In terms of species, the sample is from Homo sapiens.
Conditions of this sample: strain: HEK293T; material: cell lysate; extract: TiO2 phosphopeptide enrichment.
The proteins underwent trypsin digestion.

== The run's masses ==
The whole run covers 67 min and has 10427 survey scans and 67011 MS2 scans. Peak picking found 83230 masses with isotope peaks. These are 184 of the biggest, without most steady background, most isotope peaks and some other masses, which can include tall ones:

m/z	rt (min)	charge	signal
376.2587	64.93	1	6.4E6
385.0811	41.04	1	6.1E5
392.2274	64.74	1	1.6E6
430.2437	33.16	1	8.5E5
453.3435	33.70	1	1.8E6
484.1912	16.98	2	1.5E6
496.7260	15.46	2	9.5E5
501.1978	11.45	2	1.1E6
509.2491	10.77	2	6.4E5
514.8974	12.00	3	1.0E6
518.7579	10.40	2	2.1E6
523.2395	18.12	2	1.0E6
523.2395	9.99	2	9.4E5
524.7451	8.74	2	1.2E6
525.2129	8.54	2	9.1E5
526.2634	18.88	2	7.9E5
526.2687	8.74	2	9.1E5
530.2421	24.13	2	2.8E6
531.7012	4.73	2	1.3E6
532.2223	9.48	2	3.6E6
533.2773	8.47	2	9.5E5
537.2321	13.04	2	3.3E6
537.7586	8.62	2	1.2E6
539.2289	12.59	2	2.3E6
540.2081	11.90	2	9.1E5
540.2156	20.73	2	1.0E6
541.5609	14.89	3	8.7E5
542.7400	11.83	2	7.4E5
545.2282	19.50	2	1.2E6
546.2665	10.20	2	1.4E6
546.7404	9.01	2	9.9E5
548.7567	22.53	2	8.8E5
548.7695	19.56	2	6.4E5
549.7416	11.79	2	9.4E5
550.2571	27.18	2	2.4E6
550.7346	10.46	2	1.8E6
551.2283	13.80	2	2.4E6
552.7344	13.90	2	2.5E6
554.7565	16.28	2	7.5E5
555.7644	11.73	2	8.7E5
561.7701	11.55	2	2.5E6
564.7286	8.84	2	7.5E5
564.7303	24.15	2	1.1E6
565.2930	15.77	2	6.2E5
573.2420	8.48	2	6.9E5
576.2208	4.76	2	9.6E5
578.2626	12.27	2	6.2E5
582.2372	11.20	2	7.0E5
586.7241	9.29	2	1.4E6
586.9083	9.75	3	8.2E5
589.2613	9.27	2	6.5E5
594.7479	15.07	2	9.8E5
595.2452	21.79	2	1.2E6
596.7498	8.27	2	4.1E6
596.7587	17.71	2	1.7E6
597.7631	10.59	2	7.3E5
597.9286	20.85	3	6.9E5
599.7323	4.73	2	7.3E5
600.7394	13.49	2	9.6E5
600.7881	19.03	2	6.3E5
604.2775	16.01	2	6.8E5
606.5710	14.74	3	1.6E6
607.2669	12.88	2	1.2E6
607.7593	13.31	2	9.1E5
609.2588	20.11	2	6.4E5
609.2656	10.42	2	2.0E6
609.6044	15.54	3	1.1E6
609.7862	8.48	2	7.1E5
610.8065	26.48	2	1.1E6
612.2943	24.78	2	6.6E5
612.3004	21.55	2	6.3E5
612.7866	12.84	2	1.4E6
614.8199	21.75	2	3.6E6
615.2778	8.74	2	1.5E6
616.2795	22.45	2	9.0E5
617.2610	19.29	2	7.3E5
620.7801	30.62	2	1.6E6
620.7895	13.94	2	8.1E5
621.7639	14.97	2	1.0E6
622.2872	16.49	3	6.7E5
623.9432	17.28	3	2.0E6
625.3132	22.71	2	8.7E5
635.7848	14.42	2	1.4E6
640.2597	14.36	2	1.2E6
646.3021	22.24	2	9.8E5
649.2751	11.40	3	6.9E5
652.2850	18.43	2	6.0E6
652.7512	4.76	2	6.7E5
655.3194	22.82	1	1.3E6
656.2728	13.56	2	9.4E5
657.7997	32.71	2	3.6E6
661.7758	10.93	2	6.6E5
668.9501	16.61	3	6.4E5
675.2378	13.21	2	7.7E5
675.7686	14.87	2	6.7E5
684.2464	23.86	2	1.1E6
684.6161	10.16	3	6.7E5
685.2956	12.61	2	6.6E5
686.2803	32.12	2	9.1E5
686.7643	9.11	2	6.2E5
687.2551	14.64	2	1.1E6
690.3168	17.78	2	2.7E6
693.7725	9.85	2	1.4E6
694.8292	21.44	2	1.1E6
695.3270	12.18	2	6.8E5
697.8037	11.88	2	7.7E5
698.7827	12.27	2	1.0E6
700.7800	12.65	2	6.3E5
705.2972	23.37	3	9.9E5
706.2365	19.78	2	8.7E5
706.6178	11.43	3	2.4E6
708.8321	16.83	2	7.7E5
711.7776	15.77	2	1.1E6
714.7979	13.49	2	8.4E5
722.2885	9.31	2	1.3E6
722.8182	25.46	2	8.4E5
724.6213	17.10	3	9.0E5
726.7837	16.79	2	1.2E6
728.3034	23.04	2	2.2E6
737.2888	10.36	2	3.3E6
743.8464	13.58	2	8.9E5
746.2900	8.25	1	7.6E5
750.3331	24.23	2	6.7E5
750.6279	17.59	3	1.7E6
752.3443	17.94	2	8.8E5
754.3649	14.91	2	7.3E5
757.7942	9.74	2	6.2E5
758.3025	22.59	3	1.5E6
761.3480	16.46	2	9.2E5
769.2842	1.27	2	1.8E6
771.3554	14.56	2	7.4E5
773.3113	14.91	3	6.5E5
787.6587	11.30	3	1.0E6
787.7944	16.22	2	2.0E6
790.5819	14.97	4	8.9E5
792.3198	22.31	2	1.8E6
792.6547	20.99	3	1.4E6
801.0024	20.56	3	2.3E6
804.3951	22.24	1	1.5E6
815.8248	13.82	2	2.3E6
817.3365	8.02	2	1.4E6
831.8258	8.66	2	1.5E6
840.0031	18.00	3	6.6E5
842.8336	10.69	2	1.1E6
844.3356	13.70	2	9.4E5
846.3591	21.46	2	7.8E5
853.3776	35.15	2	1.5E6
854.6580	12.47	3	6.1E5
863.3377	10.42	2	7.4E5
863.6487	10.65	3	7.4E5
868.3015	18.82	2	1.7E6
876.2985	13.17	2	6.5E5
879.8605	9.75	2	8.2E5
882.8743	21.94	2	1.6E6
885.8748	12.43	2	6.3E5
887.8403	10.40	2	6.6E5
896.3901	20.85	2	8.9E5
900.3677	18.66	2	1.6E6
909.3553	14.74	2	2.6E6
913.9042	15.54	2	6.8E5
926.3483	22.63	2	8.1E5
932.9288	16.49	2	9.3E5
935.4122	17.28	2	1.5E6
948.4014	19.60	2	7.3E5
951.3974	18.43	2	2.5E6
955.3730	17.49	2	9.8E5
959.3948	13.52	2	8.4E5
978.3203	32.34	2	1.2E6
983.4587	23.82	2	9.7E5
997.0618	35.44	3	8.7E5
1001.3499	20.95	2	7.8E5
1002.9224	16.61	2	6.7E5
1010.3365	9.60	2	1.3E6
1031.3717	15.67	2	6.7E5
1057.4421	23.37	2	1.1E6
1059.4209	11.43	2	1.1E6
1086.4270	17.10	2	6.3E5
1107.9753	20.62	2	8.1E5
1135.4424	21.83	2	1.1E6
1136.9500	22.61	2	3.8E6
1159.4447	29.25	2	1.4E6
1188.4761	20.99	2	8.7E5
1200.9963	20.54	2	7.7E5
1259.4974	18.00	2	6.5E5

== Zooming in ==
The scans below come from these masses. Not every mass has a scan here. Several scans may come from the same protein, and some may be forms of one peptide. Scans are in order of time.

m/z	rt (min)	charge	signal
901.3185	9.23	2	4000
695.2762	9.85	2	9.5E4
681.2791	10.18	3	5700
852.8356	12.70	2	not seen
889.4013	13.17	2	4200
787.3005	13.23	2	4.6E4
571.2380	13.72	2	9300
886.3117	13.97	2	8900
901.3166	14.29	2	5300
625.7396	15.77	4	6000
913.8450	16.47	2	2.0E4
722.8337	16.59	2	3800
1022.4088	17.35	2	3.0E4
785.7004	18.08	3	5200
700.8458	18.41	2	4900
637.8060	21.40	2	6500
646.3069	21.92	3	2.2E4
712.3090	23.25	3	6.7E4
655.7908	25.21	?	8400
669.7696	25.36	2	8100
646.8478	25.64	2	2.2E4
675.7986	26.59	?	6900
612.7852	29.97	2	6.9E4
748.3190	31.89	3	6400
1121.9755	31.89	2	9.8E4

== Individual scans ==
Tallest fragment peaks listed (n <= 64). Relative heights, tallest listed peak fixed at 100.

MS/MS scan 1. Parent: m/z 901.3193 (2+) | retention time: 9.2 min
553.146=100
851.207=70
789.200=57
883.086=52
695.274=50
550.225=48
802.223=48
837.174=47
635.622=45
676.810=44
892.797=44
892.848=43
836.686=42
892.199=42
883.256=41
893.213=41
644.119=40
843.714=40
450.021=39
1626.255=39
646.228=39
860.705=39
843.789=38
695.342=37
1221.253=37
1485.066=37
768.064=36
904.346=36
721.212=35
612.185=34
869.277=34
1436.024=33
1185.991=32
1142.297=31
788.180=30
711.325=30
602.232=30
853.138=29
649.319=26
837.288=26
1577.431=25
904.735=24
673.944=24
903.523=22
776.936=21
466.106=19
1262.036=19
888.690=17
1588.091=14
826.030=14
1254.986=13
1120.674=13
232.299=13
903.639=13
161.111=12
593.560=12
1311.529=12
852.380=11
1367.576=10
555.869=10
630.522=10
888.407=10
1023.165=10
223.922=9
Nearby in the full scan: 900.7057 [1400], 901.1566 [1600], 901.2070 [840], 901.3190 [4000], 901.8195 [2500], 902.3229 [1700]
Fragment annotation: [(602.232, "y4"), (843.789, "y13++"), (553.146, "b4"), (892.797, "parent-NH3++")]
Possible sequences:
1. DY(ph)GHSSSRDDY(ph)PSR	tentative

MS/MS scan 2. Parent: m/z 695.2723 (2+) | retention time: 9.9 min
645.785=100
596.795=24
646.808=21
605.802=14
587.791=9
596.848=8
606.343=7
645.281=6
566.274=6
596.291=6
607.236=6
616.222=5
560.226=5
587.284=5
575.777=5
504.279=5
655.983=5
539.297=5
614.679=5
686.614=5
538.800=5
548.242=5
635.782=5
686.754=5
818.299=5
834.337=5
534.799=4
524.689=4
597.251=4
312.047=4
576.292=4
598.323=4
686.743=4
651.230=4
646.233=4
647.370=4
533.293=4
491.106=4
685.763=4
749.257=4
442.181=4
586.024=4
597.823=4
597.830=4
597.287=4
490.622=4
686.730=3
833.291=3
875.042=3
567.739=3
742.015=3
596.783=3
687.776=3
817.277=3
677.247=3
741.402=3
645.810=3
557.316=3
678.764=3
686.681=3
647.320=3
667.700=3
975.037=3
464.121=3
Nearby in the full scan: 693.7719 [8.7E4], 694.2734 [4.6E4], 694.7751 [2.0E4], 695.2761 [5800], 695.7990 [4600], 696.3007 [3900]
Fragment annotation: [(749.257, "b5"), (686.754, "parent-NH3++")]
Possible sequences:
1. EYNVY(ph)QHDEL	tentative
2. EY(ph)NVYQHDEL	doubtful
Positional isomers that this scan does not fully resolve.

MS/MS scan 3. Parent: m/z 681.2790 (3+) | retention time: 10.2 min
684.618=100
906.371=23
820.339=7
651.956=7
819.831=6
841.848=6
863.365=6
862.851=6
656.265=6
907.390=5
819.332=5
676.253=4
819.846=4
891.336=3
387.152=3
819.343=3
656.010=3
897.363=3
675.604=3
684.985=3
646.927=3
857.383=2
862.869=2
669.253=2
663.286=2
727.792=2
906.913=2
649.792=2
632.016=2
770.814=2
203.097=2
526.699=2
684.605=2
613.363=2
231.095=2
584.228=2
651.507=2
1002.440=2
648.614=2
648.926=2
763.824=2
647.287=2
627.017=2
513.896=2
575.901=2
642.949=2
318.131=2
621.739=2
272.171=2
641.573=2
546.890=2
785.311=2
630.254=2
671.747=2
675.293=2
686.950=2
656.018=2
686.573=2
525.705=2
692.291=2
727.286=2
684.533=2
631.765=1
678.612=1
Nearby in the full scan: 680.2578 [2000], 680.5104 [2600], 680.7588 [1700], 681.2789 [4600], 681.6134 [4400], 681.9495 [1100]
Fragment annotation: [(727.286, "y12++"), (770.814, "y13++"), (819.332, "y14++"), (862.851, "y15++"), (906.371, "y16++"), (231.095, "b2"), (318.131, "b3"), (857.383, "y16-H3PO4++"), (897.363, "y16-H2O++"), (387.152, "b4-H2O"), (648.614, "parent-H3PO4+++"), (675.604, "parent-NH3+++"), (727.792, "y12++ 13C"), (819.831, "y14++ 13C"), (820.339, "y14++ 13C2")]
Possible sequences:
1. TESSPSEASQHSM(ox)QS(ph)PQK	leaning
2. TESSPSEASQHS(ph)M(ox)QSPQK	doubtful
3. TESSPSEAS(ph)QHSM(ox)QSPQK	doubtful
Positional isomers that this scan does not fully resolve.

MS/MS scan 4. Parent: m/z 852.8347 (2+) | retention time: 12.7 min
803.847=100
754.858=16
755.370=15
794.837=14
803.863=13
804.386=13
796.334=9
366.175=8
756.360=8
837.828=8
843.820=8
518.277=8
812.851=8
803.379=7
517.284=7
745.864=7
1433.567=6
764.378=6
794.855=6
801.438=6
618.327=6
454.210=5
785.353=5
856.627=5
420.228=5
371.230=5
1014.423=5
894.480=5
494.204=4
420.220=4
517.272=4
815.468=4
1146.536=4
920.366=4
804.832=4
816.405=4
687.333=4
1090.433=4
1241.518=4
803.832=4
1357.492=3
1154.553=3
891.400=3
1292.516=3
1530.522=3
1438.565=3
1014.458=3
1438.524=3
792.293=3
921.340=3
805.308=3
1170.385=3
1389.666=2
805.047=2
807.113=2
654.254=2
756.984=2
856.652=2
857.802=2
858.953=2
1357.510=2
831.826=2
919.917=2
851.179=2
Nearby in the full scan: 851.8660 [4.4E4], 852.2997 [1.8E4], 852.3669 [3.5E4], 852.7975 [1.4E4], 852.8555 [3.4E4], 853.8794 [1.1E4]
Fragment annotation: [(420.220, "y4"), (517.272, "y5"), (618.327, "y6"), (1014.423, "y9"), (1438.565, "y13"), (366.175, "b3"), (792.293, "b7"), (920.366, "b8"), (687.333, "y7-H3PO4"), (1241.518, "y12-H3PO4"), (1090.433, "b10-H3PO4"), (1170.385, "b10-H2O"), (803.847, "parent-H3PO4++"), (843.820, "parent-H2O++")]
Possible sequences:
1. HEVS(ph)ASTQS(ph)TPASSR	tentative
2. HEVSAS(ph)TQS(ph)TPASSR	doubtful
3. HEVS(ph)ASTQST(ph)PASSR	doubtful
Positional isomers that this scan does not fully resolve.

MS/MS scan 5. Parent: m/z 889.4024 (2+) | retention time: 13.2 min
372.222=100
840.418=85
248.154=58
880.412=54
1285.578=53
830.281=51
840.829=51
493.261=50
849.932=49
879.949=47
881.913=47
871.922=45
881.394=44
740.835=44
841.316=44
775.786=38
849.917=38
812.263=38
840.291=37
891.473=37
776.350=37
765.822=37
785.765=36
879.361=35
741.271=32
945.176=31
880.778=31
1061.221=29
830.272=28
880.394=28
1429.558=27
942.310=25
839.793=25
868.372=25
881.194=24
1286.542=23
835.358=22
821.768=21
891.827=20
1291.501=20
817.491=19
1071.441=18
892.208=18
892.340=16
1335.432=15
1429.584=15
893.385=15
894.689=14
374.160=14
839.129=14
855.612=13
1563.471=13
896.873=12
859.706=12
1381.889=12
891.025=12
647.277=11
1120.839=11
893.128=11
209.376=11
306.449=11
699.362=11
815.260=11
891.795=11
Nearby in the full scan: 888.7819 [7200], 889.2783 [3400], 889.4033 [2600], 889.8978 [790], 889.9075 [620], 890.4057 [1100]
Fragment annotation: [(493.261, "y5"), (372.222, "b3"), (699.362, "b6"), (1071.441, "b8"), (1429.584, "b12"), (765.822, "b13++"), (1291.501, "y11-H2O"), (840.418, "parent-H3PO4++"), (880.394, "parent-H2O++")]
Possible sequences:
1. KKDPETY(ph)EVDSGTTK	fairly confident

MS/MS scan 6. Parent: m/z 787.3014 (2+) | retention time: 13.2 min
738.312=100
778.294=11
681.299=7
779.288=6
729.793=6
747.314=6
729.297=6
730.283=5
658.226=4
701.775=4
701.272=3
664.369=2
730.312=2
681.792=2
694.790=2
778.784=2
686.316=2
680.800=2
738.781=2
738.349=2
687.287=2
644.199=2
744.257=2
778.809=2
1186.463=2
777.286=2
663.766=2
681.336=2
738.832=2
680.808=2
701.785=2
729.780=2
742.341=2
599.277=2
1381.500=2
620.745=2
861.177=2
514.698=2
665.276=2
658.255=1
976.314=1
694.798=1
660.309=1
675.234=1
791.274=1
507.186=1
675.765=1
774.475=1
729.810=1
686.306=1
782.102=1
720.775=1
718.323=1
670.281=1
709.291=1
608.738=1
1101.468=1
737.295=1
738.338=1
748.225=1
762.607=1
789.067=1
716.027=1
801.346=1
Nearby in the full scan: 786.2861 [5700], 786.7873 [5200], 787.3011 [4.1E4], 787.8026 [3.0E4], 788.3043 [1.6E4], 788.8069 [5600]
Fragment annotation: [(599.277, "y5"), (686.306, "y6"), (801.346, "y7"), (701.272, "y12++"), (729.780, "y13++"), (720.775, "y13-H2O++"), (738.312, "parent-H3PO4++"), (778.294, "parent-H2O++"), (778.784, "parent-NH3++"), (701.775, "y12++ 13C")]
Possible sequences:
1. DGY(ph)GGSRDSYSSSR	tentative
2. DGYGGS(ph)RDSYSSSR	tentative
Positional isomers that this scan does not fully resolve.

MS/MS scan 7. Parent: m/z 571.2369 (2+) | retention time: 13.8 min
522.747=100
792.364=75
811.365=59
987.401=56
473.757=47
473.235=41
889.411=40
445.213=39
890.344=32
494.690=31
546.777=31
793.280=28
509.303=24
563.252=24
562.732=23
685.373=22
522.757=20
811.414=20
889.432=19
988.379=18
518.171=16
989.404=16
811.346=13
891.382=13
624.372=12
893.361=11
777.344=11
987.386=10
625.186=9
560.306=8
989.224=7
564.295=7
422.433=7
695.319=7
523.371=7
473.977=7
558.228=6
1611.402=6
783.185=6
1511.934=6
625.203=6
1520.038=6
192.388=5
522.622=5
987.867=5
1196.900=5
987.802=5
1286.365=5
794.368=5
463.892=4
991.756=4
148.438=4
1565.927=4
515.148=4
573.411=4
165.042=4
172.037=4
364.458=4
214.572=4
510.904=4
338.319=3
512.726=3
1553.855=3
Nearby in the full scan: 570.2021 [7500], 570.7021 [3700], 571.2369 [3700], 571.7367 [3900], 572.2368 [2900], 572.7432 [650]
Fragment annotation: [(890.344, "y8"), (987.386, "y9"), (793.280, "b8"), (445.213, "y5-H2O"), (792.364, "y8-H3PO4"), (889.411, "y9-H3PO4"), (695.319, "b8-H3PO4"), (562.732, "parent-NH3++")]
Possible sequences:
1. GPPPS(ph)YGGSSR	tentative
2. GPPPSYGGSS(ph)R	doubtful
3. GPPPSYGGS(ph)SR	doubtful
Positional isomers that this scan does not fully resolve.

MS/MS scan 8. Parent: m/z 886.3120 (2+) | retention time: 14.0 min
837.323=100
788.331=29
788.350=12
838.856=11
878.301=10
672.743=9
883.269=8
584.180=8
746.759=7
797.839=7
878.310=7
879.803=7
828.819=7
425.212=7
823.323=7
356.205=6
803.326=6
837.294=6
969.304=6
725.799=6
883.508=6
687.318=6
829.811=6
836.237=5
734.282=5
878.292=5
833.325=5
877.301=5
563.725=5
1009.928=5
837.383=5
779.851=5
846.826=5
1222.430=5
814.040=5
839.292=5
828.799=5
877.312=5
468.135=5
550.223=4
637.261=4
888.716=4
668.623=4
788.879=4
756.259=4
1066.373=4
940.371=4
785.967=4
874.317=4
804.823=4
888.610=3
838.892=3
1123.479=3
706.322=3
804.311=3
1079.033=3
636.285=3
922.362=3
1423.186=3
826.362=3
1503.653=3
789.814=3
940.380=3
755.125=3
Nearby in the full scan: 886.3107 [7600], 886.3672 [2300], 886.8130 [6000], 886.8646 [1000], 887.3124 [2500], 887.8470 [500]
Fragment annotation: [(425.212, "y3"), (940.371, "y8"), (828.799, "y13++"), (550.223, "b4"), (969.304, "b7"), (1066.373, "b8"), (922.362, "y8-H2O"), (734.282, "b6-H3PO4"), (837.323, "parent-H3PO4++"), (877.301, "parent-H2O++")]
Possible sequences:
1. DRDYS(ph)DHPS(ph)GGSYR	tentative
2. DRDYS(ph)DHPSGGS(ph)YR	doubtful
3. DRDYS(ph)DHPSGGSY(ph)R	doubtful
Positional isomers that this scan does not fully resolve.

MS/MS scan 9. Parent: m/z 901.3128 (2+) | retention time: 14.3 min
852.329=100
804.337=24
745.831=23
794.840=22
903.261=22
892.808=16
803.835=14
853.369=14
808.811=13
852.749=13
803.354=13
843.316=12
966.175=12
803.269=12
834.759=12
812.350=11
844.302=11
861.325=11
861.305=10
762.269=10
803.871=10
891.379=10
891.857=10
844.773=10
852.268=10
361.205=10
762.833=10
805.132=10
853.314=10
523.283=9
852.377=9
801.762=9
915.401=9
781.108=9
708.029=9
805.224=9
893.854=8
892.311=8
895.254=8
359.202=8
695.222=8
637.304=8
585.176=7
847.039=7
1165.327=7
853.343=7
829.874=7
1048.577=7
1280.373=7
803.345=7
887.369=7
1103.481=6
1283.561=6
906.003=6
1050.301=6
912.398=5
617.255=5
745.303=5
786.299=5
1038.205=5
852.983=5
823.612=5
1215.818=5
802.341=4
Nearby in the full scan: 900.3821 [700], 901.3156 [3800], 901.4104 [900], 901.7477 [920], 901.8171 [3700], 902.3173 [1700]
Fragment annotation: [(359.202, "y3"), (637.304, "y5"), (762.269, "y12++"), (1050.301, "b8"), (1165.327, "b9"), (1280.373, "b10"), (891.379, "y7-NH3"), (852.329, "parent-H3PO4++"), (892.311, "parent-H2O++"), (892.808, "parent-NH3++")]
Possible sequences:
1. DYGHS(ph)S(ph)SRDDYPSR	doubtful
2. DYGHS(ph)SS(ph)RDDYPSR	doubtful
3. DYGHSS(ph)S(ph)RDDYPSR	doubtful
4. DY(ph)GHSSS(ph)RDDYPSR	doubtful
Positional isomers that this scan does not fully resolve.

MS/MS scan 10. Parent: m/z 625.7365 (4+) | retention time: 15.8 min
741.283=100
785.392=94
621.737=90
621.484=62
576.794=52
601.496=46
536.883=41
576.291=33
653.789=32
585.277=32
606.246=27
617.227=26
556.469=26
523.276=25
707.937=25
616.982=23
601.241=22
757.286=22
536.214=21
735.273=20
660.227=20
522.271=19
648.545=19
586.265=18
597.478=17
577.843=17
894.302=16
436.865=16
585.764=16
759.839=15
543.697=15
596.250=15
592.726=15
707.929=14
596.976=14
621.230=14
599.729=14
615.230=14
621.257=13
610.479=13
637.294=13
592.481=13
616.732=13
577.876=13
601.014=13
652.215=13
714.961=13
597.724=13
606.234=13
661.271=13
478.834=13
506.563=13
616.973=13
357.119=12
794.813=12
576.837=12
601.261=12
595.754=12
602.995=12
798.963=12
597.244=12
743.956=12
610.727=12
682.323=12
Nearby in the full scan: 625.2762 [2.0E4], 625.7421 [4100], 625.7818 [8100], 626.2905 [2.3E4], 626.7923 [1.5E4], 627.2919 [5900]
Fragment annotation: [(522.271, "y4"), (637.294, "y5"), (653.789, "y11++"), (536.214, "y13+++"), (741.283, "y17+++"), (596.976, "y18++++"), (894.302, "b6"), (660.227, "b15+++"), (794.813, "y13-H2O++"), (601.241, "parent-H3PO4++++"), (621.230, "parent-H2O++++"), (621.484, "parent-NH3++++"), (601.496, "parent-H3PO4++++ 13C"), (621.737, "parent-NH3++++ 13C")]
Possible sequences:
1. DYTY(ph)RDY(ph)GHSSSRDDYPSR	doubtful
2. DY(ph)TYRDY(ph)GHSSSRDDYPSR	doubtful
3. DY(ph)TY(ph)RDYGHSSSRDDYPSR	doubtful
Positional isomers that this scan does not fully resolve.

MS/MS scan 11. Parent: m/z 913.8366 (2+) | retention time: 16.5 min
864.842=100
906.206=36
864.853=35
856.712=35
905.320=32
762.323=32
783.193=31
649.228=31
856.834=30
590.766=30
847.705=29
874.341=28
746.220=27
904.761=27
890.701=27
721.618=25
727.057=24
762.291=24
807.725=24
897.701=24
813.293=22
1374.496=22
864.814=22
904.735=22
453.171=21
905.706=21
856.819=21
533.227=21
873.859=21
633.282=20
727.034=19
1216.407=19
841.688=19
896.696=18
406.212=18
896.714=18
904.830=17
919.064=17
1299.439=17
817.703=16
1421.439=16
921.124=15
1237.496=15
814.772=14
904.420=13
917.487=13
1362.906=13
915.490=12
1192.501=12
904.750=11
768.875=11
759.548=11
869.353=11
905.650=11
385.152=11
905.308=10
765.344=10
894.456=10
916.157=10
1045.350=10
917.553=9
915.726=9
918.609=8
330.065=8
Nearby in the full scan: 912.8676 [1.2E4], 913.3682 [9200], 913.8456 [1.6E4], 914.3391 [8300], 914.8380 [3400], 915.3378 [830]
Fragment annotation: [(406.212, "y4"), (649.228, "y5"), (762.323, "y6"), (1374.496, "y11"), (1421.439, "b11"), (746.220, "b12-NH3++"), (864.842, "parent-H3PO4++"), (904.830, "parent-H2O++"), (905.320, "parent-NH3++")]
Possible sequences:
1. DSYSSSRS(ph)DLY(ph)SSGR	doubtful
2. DSYSS(ph)SRSDLY(ph)SSGR	doubtful
3. DS(ph)YSSSRSDLY(ph)SSGR	doubtful
4. DSYSSS(ph)RSDLY(ph)SSGR	doubtful
Positional isomers that this scan does not fully resolve.

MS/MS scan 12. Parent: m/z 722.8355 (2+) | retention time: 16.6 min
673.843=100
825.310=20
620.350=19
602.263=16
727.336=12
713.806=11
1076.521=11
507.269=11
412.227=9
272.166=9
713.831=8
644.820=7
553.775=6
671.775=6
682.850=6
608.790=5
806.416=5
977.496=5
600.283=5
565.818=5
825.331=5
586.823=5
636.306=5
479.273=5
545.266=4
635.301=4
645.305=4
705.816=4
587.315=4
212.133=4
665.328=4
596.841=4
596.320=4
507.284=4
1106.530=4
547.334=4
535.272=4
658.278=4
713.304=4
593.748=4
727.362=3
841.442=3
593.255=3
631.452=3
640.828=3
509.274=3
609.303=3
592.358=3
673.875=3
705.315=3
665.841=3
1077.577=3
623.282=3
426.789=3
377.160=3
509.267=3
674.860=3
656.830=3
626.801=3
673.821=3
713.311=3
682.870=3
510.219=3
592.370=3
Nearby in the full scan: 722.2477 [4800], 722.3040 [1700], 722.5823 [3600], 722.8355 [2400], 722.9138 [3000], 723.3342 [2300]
Fragment annotation: [(635.301, "y5-H2O"), (673.843, "parent-H3PO4++"), (713.831, "parent-H2O++")]
Possible sequences:
1. (pyro)-QFYNKQS(ph)TLPR	doubtful
2. (pyro)-QFY(ph)NKQSTLPR	doubtful
3. (pyro)-QFYNKQST(ph)LPR	doubtful
Positional isomers that this scan does not fully resolve.

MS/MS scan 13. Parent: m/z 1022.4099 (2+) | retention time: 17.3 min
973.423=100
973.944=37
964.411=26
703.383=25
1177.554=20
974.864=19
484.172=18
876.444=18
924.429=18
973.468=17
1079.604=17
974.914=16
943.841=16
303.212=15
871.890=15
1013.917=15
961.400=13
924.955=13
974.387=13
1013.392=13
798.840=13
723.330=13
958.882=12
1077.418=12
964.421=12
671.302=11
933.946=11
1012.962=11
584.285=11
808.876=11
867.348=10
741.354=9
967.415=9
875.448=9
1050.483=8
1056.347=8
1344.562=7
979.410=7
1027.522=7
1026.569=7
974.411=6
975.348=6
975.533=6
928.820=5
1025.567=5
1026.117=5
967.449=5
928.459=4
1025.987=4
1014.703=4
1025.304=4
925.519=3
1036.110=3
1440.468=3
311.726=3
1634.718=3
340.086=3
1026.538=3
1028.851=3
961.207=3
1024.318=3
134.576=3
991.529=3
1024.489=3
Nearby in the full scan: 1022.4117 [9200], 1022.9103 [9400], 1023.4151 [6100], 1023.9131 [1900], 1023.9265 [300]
Fragment annotation: [(303.212, "y2"), (703.383, "y6"), (967.415, "y8"), (1177.554, "y10"), (1344.562, "y11"), (484.172, "b4"), (1079.604, "y10-H3PO4"), (979.410, "b9-H3PO4"), (973.423, "parent-H3PO4++"), (1013.392, "parent-H2O++")]
Possible sequences:
1. T(ph)SSKESS(ph)PIPS(ph)PTSDRK	doubtful
2. T(ph)SSKESS(ph)PIPSPTS(ph)DRK	doubtful
3. TS(ph)SKESS(ph)PIPS(ph)PTSDRK	doubtful
4. TSS(ph)KESS(ph)PIPS(ph)PTSDRK	doubtful
Positional isomers that this scan does not fully resolve.

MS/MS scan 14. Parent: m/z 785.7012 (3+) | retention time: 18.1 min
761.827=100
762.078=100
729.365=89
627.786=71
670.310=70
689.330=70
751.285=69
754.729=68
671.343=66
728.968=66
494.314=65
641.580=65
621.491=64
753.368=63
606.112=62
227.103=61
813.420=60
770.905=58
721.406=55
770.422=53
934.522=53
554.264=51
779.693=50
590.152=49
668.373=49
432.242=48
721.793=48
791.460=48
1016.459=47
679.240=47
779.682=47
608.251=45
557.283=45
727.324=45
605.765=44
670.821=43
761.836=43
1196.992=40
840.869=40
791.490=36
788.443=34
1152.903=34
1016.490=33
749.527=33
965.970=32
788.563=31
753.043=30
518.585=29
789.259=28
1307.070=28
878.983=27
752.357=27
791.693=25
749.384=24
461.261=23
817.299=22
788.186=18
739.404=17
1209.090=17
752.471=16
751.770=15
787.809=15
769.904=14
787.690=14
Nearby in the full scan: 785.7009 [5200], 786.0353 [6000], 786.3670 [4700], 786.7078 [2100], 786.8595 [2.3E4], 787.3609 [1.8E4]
Fragment annotation: [(432.242, "y4"), (689.330, "y6"), (1016.459, "y9"), (769.904, "y14++"), (965.970, "y17++"), (817.299, "b6"), (670.310, "b11++"), (557.283, "b10-H3PO4++"), (753.043, "parent-H3PO4+++"), (779.693, "parent-H2O+++")]
Possible sequences:
1. TRS(ph)PKS(ph)PTPVKPTEPC(cam)TPSK	tentative
2. T(ph)RS(ph)PKSPTPVKPTEPC(cam)TPSK	tentative
3. T(ph)RSPKS(ph)PTPVKPTEPC(cam)TPSK	doubtful
Positional isomers that this scan does not fully resolve.

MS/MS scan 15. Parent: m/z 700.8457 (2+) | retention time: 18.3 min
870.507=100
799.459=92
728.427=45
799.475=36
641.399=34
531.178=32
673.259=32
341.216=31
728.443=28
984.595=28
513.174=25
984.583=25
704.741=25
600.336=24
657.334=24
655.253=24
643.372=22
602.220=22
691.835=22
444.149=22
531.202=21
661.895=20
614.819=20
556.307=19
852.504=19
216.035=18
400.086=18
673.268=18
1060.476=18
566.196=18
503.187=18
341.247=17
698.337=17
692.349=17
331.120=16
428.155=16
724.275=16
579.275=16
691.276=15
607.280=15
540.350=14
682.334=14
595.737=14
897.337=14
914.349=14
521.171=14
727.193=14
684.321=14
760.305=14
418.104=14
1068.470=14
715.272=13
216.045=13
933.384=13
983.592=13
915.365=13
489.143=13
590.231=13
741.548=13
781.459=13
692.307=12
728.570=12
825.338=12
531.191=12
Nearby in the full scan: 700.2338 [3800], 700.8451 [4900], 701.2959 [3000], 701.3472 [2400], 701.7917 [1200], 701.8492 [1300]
Fragment annotation: [(341.216, "y3"), (540.350, "y5"), (641.399, "y6"), (728.427, "y7"), (799.475, "y8"), (870.507, "y9"), (983.592, "y10"), (657.334, "y12++"), (418.104, "b3"), (531.191, "b4"), (602.220, "b5"), (673.259, "b6"), (760.305, "b7"), (1060.476, "b10"), (579.275, "b11++"), (781.459, "y8-H2O"), (852.504, "y9-H2O"), (400.086, "b3-H2O"), (513.174, "b4-H2O"), (655.253, "b6-H2O"), (914.349, "b9-H2O"), (691.835, "parent-H2O++")]
Possible sequences:
1. SSY(ph)IAASTAKPPK	confident

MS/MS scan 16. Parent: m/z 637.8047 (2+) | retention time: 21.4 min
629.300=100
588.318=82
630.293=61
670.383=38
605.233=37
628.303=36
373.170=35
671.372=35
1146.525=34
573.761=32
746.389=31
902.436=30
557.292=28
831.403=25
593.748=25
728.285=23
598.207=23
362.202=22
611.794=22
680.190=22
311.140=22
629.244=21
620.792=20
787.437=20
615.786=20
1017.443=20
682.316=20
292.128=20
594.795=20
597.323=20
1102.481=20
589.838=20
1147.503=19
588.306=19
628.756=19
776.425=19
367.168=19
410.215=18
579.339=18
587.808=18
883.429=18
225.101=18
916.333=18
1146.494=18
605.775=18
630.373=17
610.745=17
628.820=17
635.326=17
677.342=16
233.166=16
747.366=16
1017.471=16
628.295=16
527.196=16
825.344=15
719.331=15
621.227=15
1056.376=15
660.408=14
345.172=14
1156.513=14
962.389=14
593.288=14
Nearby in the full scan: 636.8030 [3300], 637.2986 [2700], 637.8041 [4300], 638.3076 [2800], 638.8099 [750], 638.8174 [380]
Fragment annotation: [(362.202, "y3"), (605.233, "y4"), (831.403, "y6"), (902.436, "y7"), (1017.471, "y8"), (1146.494, "y9"), (573.761, "y9++"), (373.170, "b3"), (557.292, "b5"), (670.383, "b6"), (345.172, "a3"), (629.300, "parent-NH3++"), (1147.503, "y9 13C")]
Possible sequences:
1. KEDALLY(ph)QSK	confident

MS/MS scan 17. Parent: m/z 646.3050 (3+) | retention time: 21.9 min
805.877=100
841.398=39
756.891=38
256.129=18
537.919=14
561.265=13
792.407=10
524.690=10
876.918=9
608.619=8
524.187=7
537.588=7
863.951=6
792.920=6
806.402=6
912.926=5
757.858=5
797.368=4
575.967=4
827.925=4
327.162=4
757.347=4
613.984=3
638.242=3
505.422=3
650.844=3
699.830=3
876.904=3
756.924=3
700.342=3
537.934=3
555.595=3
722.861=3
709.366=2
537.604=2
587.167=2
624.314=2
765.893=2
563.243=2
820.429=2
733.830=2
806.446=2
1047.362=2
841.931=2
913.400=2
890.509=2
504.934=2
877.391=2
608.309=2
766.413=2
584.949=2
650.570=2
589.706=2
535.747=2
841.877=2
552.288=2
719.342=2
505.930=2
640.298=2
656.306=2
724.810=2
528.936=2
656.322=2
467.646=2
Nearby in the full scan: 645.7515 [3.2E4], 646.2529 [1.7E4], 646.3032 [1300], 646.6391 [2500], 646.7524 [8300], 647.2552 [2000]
Fragment annotation: [(656.322, "y10++"), (699.830, "y11++"), (757.347, "y12++"), (805.877, "y13++"), (841.398, "y14++"), (561.265, "y14+++"), (876.918, "y15++"), (608.619, "y16+++"), (256.129, "b3"), (327.162, "b4"), (650.844, "y11-H3PO4++"), (756.891, "y13-H3PO4++"), (797.368, "y13-NH3++"), (792.407, "y14-H3PO4++"), (827.925, "y15-H3PO4++"), (640.298, "parent-H2O+++")]
Possible sequences:
1. (ac)-AAAAPDSRVS(ph)EEENLKK	leaning
2. (ac)-AAAAPDS(ph)RVSEEENLKK	doubtful
Positional isomers that this scan does not fully resolve.

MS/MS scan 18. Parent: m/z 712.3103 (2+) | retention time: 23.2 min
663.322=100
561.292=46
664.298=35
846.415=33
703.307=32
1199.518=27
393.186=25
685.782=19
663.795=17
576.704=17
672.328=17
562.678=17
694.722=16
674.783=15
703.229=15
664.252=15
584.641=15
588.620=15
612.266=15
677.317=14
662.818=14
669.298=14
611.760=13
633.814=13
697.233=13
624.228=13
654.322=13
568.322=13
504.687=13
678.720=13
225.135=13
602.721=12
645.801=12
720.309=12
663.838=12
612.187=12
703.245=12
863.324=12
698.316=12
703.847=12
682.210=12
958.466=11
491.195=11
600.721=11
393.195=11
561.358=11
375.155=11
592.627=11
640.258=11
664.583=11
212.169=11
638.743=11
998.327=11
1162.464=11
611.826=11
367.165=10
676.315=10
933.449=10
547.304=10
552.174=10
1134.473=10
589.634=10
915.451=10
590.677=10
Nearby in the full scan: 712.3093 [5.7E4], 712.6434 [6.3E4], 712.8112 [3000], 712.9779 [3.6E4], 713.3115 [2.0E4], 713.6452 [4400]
Fragment annotation: [(561.292, "y5"), (676.315, "y6"), (846.415, "y8"), (933.449, "y9"), (1199.518, "y11"), (863.324, "b8"), (1162.464, "b11"), (915.451, "y9-H2O"), (393.186, "b4-H3PO4"), (1134.473, "a11"), (663.322, "parent-H3PO4++"), (703.307, "parent-H2O++")]
Possible sequences:
1. SHS(ph)VSAVDGLEDK	leaning
2. S(ph)HSVSAVDGLEDK	doubtful
3. SHSVS(ph)AVDGLEDK	doubtful
Positional isomers that this scan does not fully resolve.

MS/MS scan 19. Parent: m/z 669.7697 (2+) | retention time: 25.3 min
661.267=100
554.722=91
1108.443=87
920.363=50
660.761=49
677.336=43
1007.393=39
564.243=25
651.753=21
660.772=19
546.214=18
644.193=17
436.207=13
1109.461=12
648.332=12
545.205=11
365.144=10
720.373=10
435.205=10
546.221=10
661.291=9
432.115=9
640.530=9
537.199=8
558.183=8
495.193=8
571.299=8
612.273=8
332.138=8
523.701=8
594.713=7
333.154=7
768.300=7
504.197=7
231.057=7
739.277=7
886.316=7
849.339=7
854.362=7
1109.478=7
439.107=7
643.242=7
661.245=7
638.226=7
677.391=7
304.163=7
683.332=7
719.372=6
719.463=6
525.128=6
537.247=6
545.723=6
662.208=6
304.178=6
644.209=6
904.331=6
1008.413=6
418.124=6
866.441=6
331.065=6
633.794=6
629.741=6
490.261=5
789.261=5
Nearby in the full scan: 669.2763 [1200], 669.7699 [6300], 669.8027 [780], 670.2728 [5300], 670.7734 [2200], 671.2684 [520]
Fragment annotation: [(304.163, "y2"), (435.205, "y3"), (564.243, "y4"), (677.336, "y5"), (920.363, "y6"), (1007.393, "y7"), (504.197, "y7++"), (1108.443, "y8"), (554.722, "y8++"), (662.208, "b5"), (904.331, "b7"), (495.193, "y7-H2O++"), (545.723, "y8-H2O++"), (546.214, "y8-NH3++"), (644.193, "b5-H2O"), (886.316, "b7-H2O"), (660.761, "parent-H2O++"), (661.245, "parent-NH3++"), (432.115, "internal-TSY(ph)"), (545.205, "internal-TSY(ph)L")]
Possible sequences:
1. TETSY(ph)LEMER	confident
Likely co-fragmented peptide: DNNQFASASLDR, 2+, precursor 669.31. Ions: y4 490.261, y6 648.332, y7 719.372, y8 866.441

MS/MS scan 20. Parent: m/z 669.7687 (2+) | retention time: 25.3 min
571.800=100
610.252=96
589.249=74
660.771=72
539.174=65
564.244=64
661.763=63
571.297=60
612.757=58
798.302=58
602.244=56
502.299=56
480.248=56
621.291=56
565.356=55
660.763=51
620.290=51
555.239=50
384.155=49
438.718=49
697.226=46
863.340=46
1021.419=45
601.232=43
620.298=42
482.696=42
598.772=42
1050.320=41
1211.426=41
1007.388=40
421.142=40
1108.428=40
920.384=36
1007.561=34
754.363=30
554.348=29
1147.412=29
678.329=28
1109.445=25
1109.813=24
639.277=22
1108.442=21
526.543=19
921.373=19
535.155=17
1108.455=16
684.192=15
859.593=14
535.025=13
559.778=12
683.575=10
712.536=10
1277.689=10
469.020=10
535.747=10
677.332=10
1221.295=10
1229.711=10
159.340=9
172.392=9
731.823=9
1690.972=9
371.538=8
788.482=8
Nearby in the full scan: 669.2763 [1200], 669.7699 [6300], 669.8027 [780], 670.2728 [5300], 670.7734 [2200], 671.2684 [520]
Same precursor as scan 19 and at about the same time. Recurring here: scan 19's y4, y5, y7 and y8.
Fragment annotation: [(564.244, "y4"), (677.332, "y5"), (1007.388, "y7"), (1108.442, "y8"), (660.763, "parent-H2O++"), (1109.445, "y8 13C")]
Possible sequences:
1. TETSY(ph)LEMER	fairly confident

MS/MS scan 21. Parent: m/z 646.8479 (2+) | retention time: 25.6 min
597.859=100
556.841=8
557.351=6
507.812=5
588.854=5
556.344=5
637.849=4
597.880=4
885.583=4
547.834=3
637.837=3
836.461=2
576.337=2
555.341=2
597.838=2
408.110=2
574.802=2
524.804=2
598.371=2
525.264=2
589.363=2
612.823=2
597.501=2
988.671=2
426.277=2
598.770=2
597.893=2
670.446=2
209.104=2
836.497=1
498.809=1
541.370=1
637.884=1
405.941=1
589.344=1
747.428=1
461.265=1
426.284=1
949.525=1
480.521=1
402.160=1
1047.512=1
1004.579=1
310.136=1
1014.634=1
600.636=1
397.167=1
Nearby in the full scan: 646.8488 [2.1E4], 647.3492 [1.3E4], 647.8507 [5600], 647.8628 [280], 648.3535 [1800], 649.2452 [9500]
Fragment annotation: [(670.446, "y6"), (885.583, "y8"), (1014.634, "y9"), (507.812, "y9++"), (556.344, "y10++"), (408.110, "b3"), (1047.512, "b9"), (498.809, "y9-H2O++"), (547.834, "y10-NH3++"), (310.136, "b3-H3PO4"), (397.167, "b4-H3PO4"), (525.264, "b5-H3PO4"), (836.461, "b8-H3PO4"), (949.525, "b9-H3PO4"), (524.804, "b10-H3PO4++"), (597.859, "parent-H3PO4++"), (637.837, "parent-H2O++")]
Possible sequences:
1. T(ph)PESKPTILVK	confident

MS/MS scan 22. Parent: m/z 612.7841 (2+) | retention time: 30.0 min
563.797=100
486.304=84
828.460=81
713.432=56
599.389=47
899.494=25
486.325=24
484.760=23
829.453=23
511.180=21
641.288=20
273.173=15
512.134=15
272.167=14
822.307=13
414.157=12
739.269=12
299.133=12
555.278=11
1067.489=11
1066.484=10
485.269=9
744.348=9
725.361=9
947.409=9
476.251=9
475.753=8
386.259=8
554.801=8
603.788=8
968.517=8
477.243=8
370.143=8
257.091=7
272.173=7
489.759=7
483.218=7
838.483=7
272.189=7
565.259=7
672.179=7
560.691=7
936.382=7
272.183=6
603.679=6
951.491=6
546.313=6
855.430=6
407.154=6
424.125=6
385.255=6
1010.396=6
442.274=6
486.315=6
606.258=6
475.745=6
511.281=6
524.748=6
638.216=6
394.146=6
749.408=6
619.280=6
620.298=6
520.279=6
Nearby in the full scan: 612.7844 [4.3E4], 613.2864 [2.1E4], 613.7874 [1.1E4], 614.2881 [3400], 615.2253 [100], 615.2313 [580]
Fragment annotation: [(272.173, "y2"), (385.255, "y3"), (486.304, "y4"), (599.389, "y5"), (713.432, "y6"), (828.460, "y7"), (899.494, "y8"), (1066.484, "y9"), (512.134, "b5"), (739.269, "b7"), (968.517, "y9-H3PO4"), (484.760, "y9-H3PO4++"), (524.748, "y9-H2O++"), (520.279, "y10-H3PO4++"), (299.133, "b4-H3PO4"), (414.157, "b5-H3PO4"), (641.288, "b7-H3PO4"), (822.307, "b8-H2O"), (855.430, "b9-H3PO4"), (936.382, "b9-NH3"), (563.797, "parent-H3PO4++"), (603.788, "parent-H2O++"), (1067.489, "y9 13C")]
Possible sequences:
1. SAS(ph)ADNLTLPR	fairly confident

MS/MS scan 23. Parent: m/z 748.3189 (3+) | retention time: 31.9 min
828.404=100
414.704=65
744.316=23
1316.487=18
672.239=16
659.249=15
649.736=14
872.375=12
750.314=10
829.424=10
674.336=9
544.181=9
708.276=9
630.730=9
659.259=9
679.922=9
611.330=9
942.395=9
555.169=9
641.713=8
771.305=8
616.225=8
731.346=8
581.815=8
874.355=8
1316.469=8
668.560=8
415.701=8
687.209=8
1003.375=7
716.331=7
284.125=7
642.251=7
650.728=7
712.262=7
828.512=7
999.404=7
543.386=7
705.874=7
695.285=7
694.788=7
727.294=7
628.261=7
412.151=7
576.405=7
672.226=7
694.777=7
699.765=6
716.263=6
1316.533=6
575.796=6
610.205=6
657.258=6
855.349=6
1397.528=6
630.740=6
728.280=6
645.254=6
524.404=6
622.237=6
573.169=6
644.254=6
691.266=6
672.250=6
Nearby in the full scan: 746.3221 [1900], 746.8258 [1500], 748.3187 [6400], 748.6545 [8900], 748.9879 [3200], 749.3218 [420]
Fragment annotation: [(674.336, "y5"), (731.346, "y6"), (828.404, "y7"), (414.704, "y7++"), (750.314, "y14++"), (645.254, "b6"), (744.316, "b7"), (872.375, "b9"), (1316.487, "b13"), (412.151, "b4-NH3"), (727.294, "b7-NH3"), (855.349, "b9-NH3"), (942.395, "b10-NH3"), (999.404, "b11-NH3"), (1397.528, "b14-H2O")]
Possible sequences:
1. AENNSEVGASGY(ph)GVPGPTWDR	fairly confident

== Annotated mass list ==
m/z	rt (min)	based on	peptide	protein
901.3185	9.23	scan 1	DY(ph)GHSSSRDDY(ph)PSR (uncertain)	RBMX (or a close relative), if the peptide is right
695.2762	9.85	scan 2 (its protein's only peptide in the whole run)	EYNVY(ph)QHDEL (only a guess)	FKBP7, if the peptide is right (rests on one peptide)
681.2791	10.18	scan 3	TESSPSEASQHSM(ox)QS(ph)PQK (site uncertain)	SCML2
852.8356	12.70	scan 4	HEVS(ph)ASTQS(ph)TPASSR (site uncertain)	SPTBN1
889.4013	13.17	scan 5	KKDPETY(ph)EVDSGTTK	POLR1F
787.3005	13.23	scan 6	DGY(ph)GGSRDSYSSSR (site uncertain)	RBMX (or a close relative)
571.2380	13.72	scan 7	GPPPS(ph)YGGSSR (site uncertain)	RBMX (or a close relative)
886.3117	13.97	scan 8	DRDYS(ph)DHPS(ph)GGSYR (uncertain)	RBMX (or a close relative), if the peptide is right
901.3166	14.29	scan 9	DYGHS(ph)S(ph)SRDDYPSR (only a guess)	RBMX (or a close relative), if the peptide is right
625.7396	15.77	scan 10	DYTY(ph)RDY(ph)GHSSSRDDYPSR (only a guess)	RBMX (or a close relative), if the peptide is right
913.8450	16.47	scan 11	DSYSSSRS(ph)DLY(ph)SSGR (only a guess)	RBMX, if the peptide is right
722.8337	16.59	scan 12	(pyro)-QFYNKQS(ph)TLPR (only a guess)	PLEKHA5, if the peptide is right
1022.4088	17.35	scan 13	T(ph)SSKESS(ph)PIPS(ph)PTSDRK (only a guess)	SPTBN1, if the peptide is right
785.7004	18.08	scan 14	TRS(ph)PKS(ph)PTPVKPTEPC(cam)TPSK (site uncertain)	BCORL1
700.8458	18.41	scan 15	SSY(ph)IAASTAKPPK	TRMT1L
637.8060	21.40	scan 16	KEDALLY(ph)QSK	EMD
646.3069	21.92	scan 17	(ac)-AAAAPDSRVS(ph)EEENLKK (site uncertain)	RRP15
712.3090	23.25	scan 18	SHS(ph)VSAVDGLEDK (site uncertain)	TICRR
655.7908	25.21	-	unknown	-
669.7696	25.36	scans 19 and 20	TETSY(ph)LEMER	SETD2
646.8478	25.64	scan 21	T(ph)PESKPTILVK	RRP15
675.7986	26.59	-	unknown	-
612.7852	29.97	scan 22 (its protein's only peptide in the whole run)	SAS(ph)ADNLTLPR	CCNY (rests on one peptide)
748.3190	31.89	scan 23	AENNSEVGASGY(ph)GVPGPTWDR	DHX9
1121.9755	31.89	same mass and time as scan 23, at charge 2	AENNSEVGASGY(ph)GVPGPTWDR	DHX9

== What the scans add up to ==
- Scans 6 and 7: 2 peptides of RNA-binding motif protein, X chromosome (RBMX, P38159). These scans cover residues 299-309 and 318-331 of its 391 residues. Each could also come from a close relative. Scans 1, 8, 9, 10 and 11 may belong here too.
- Scans 17 and 21: 2 peptides of RRP15-like protein (RRP15, Q9Y3B9). These scans cover residues 2-18 and 104-114 of its 282 residues.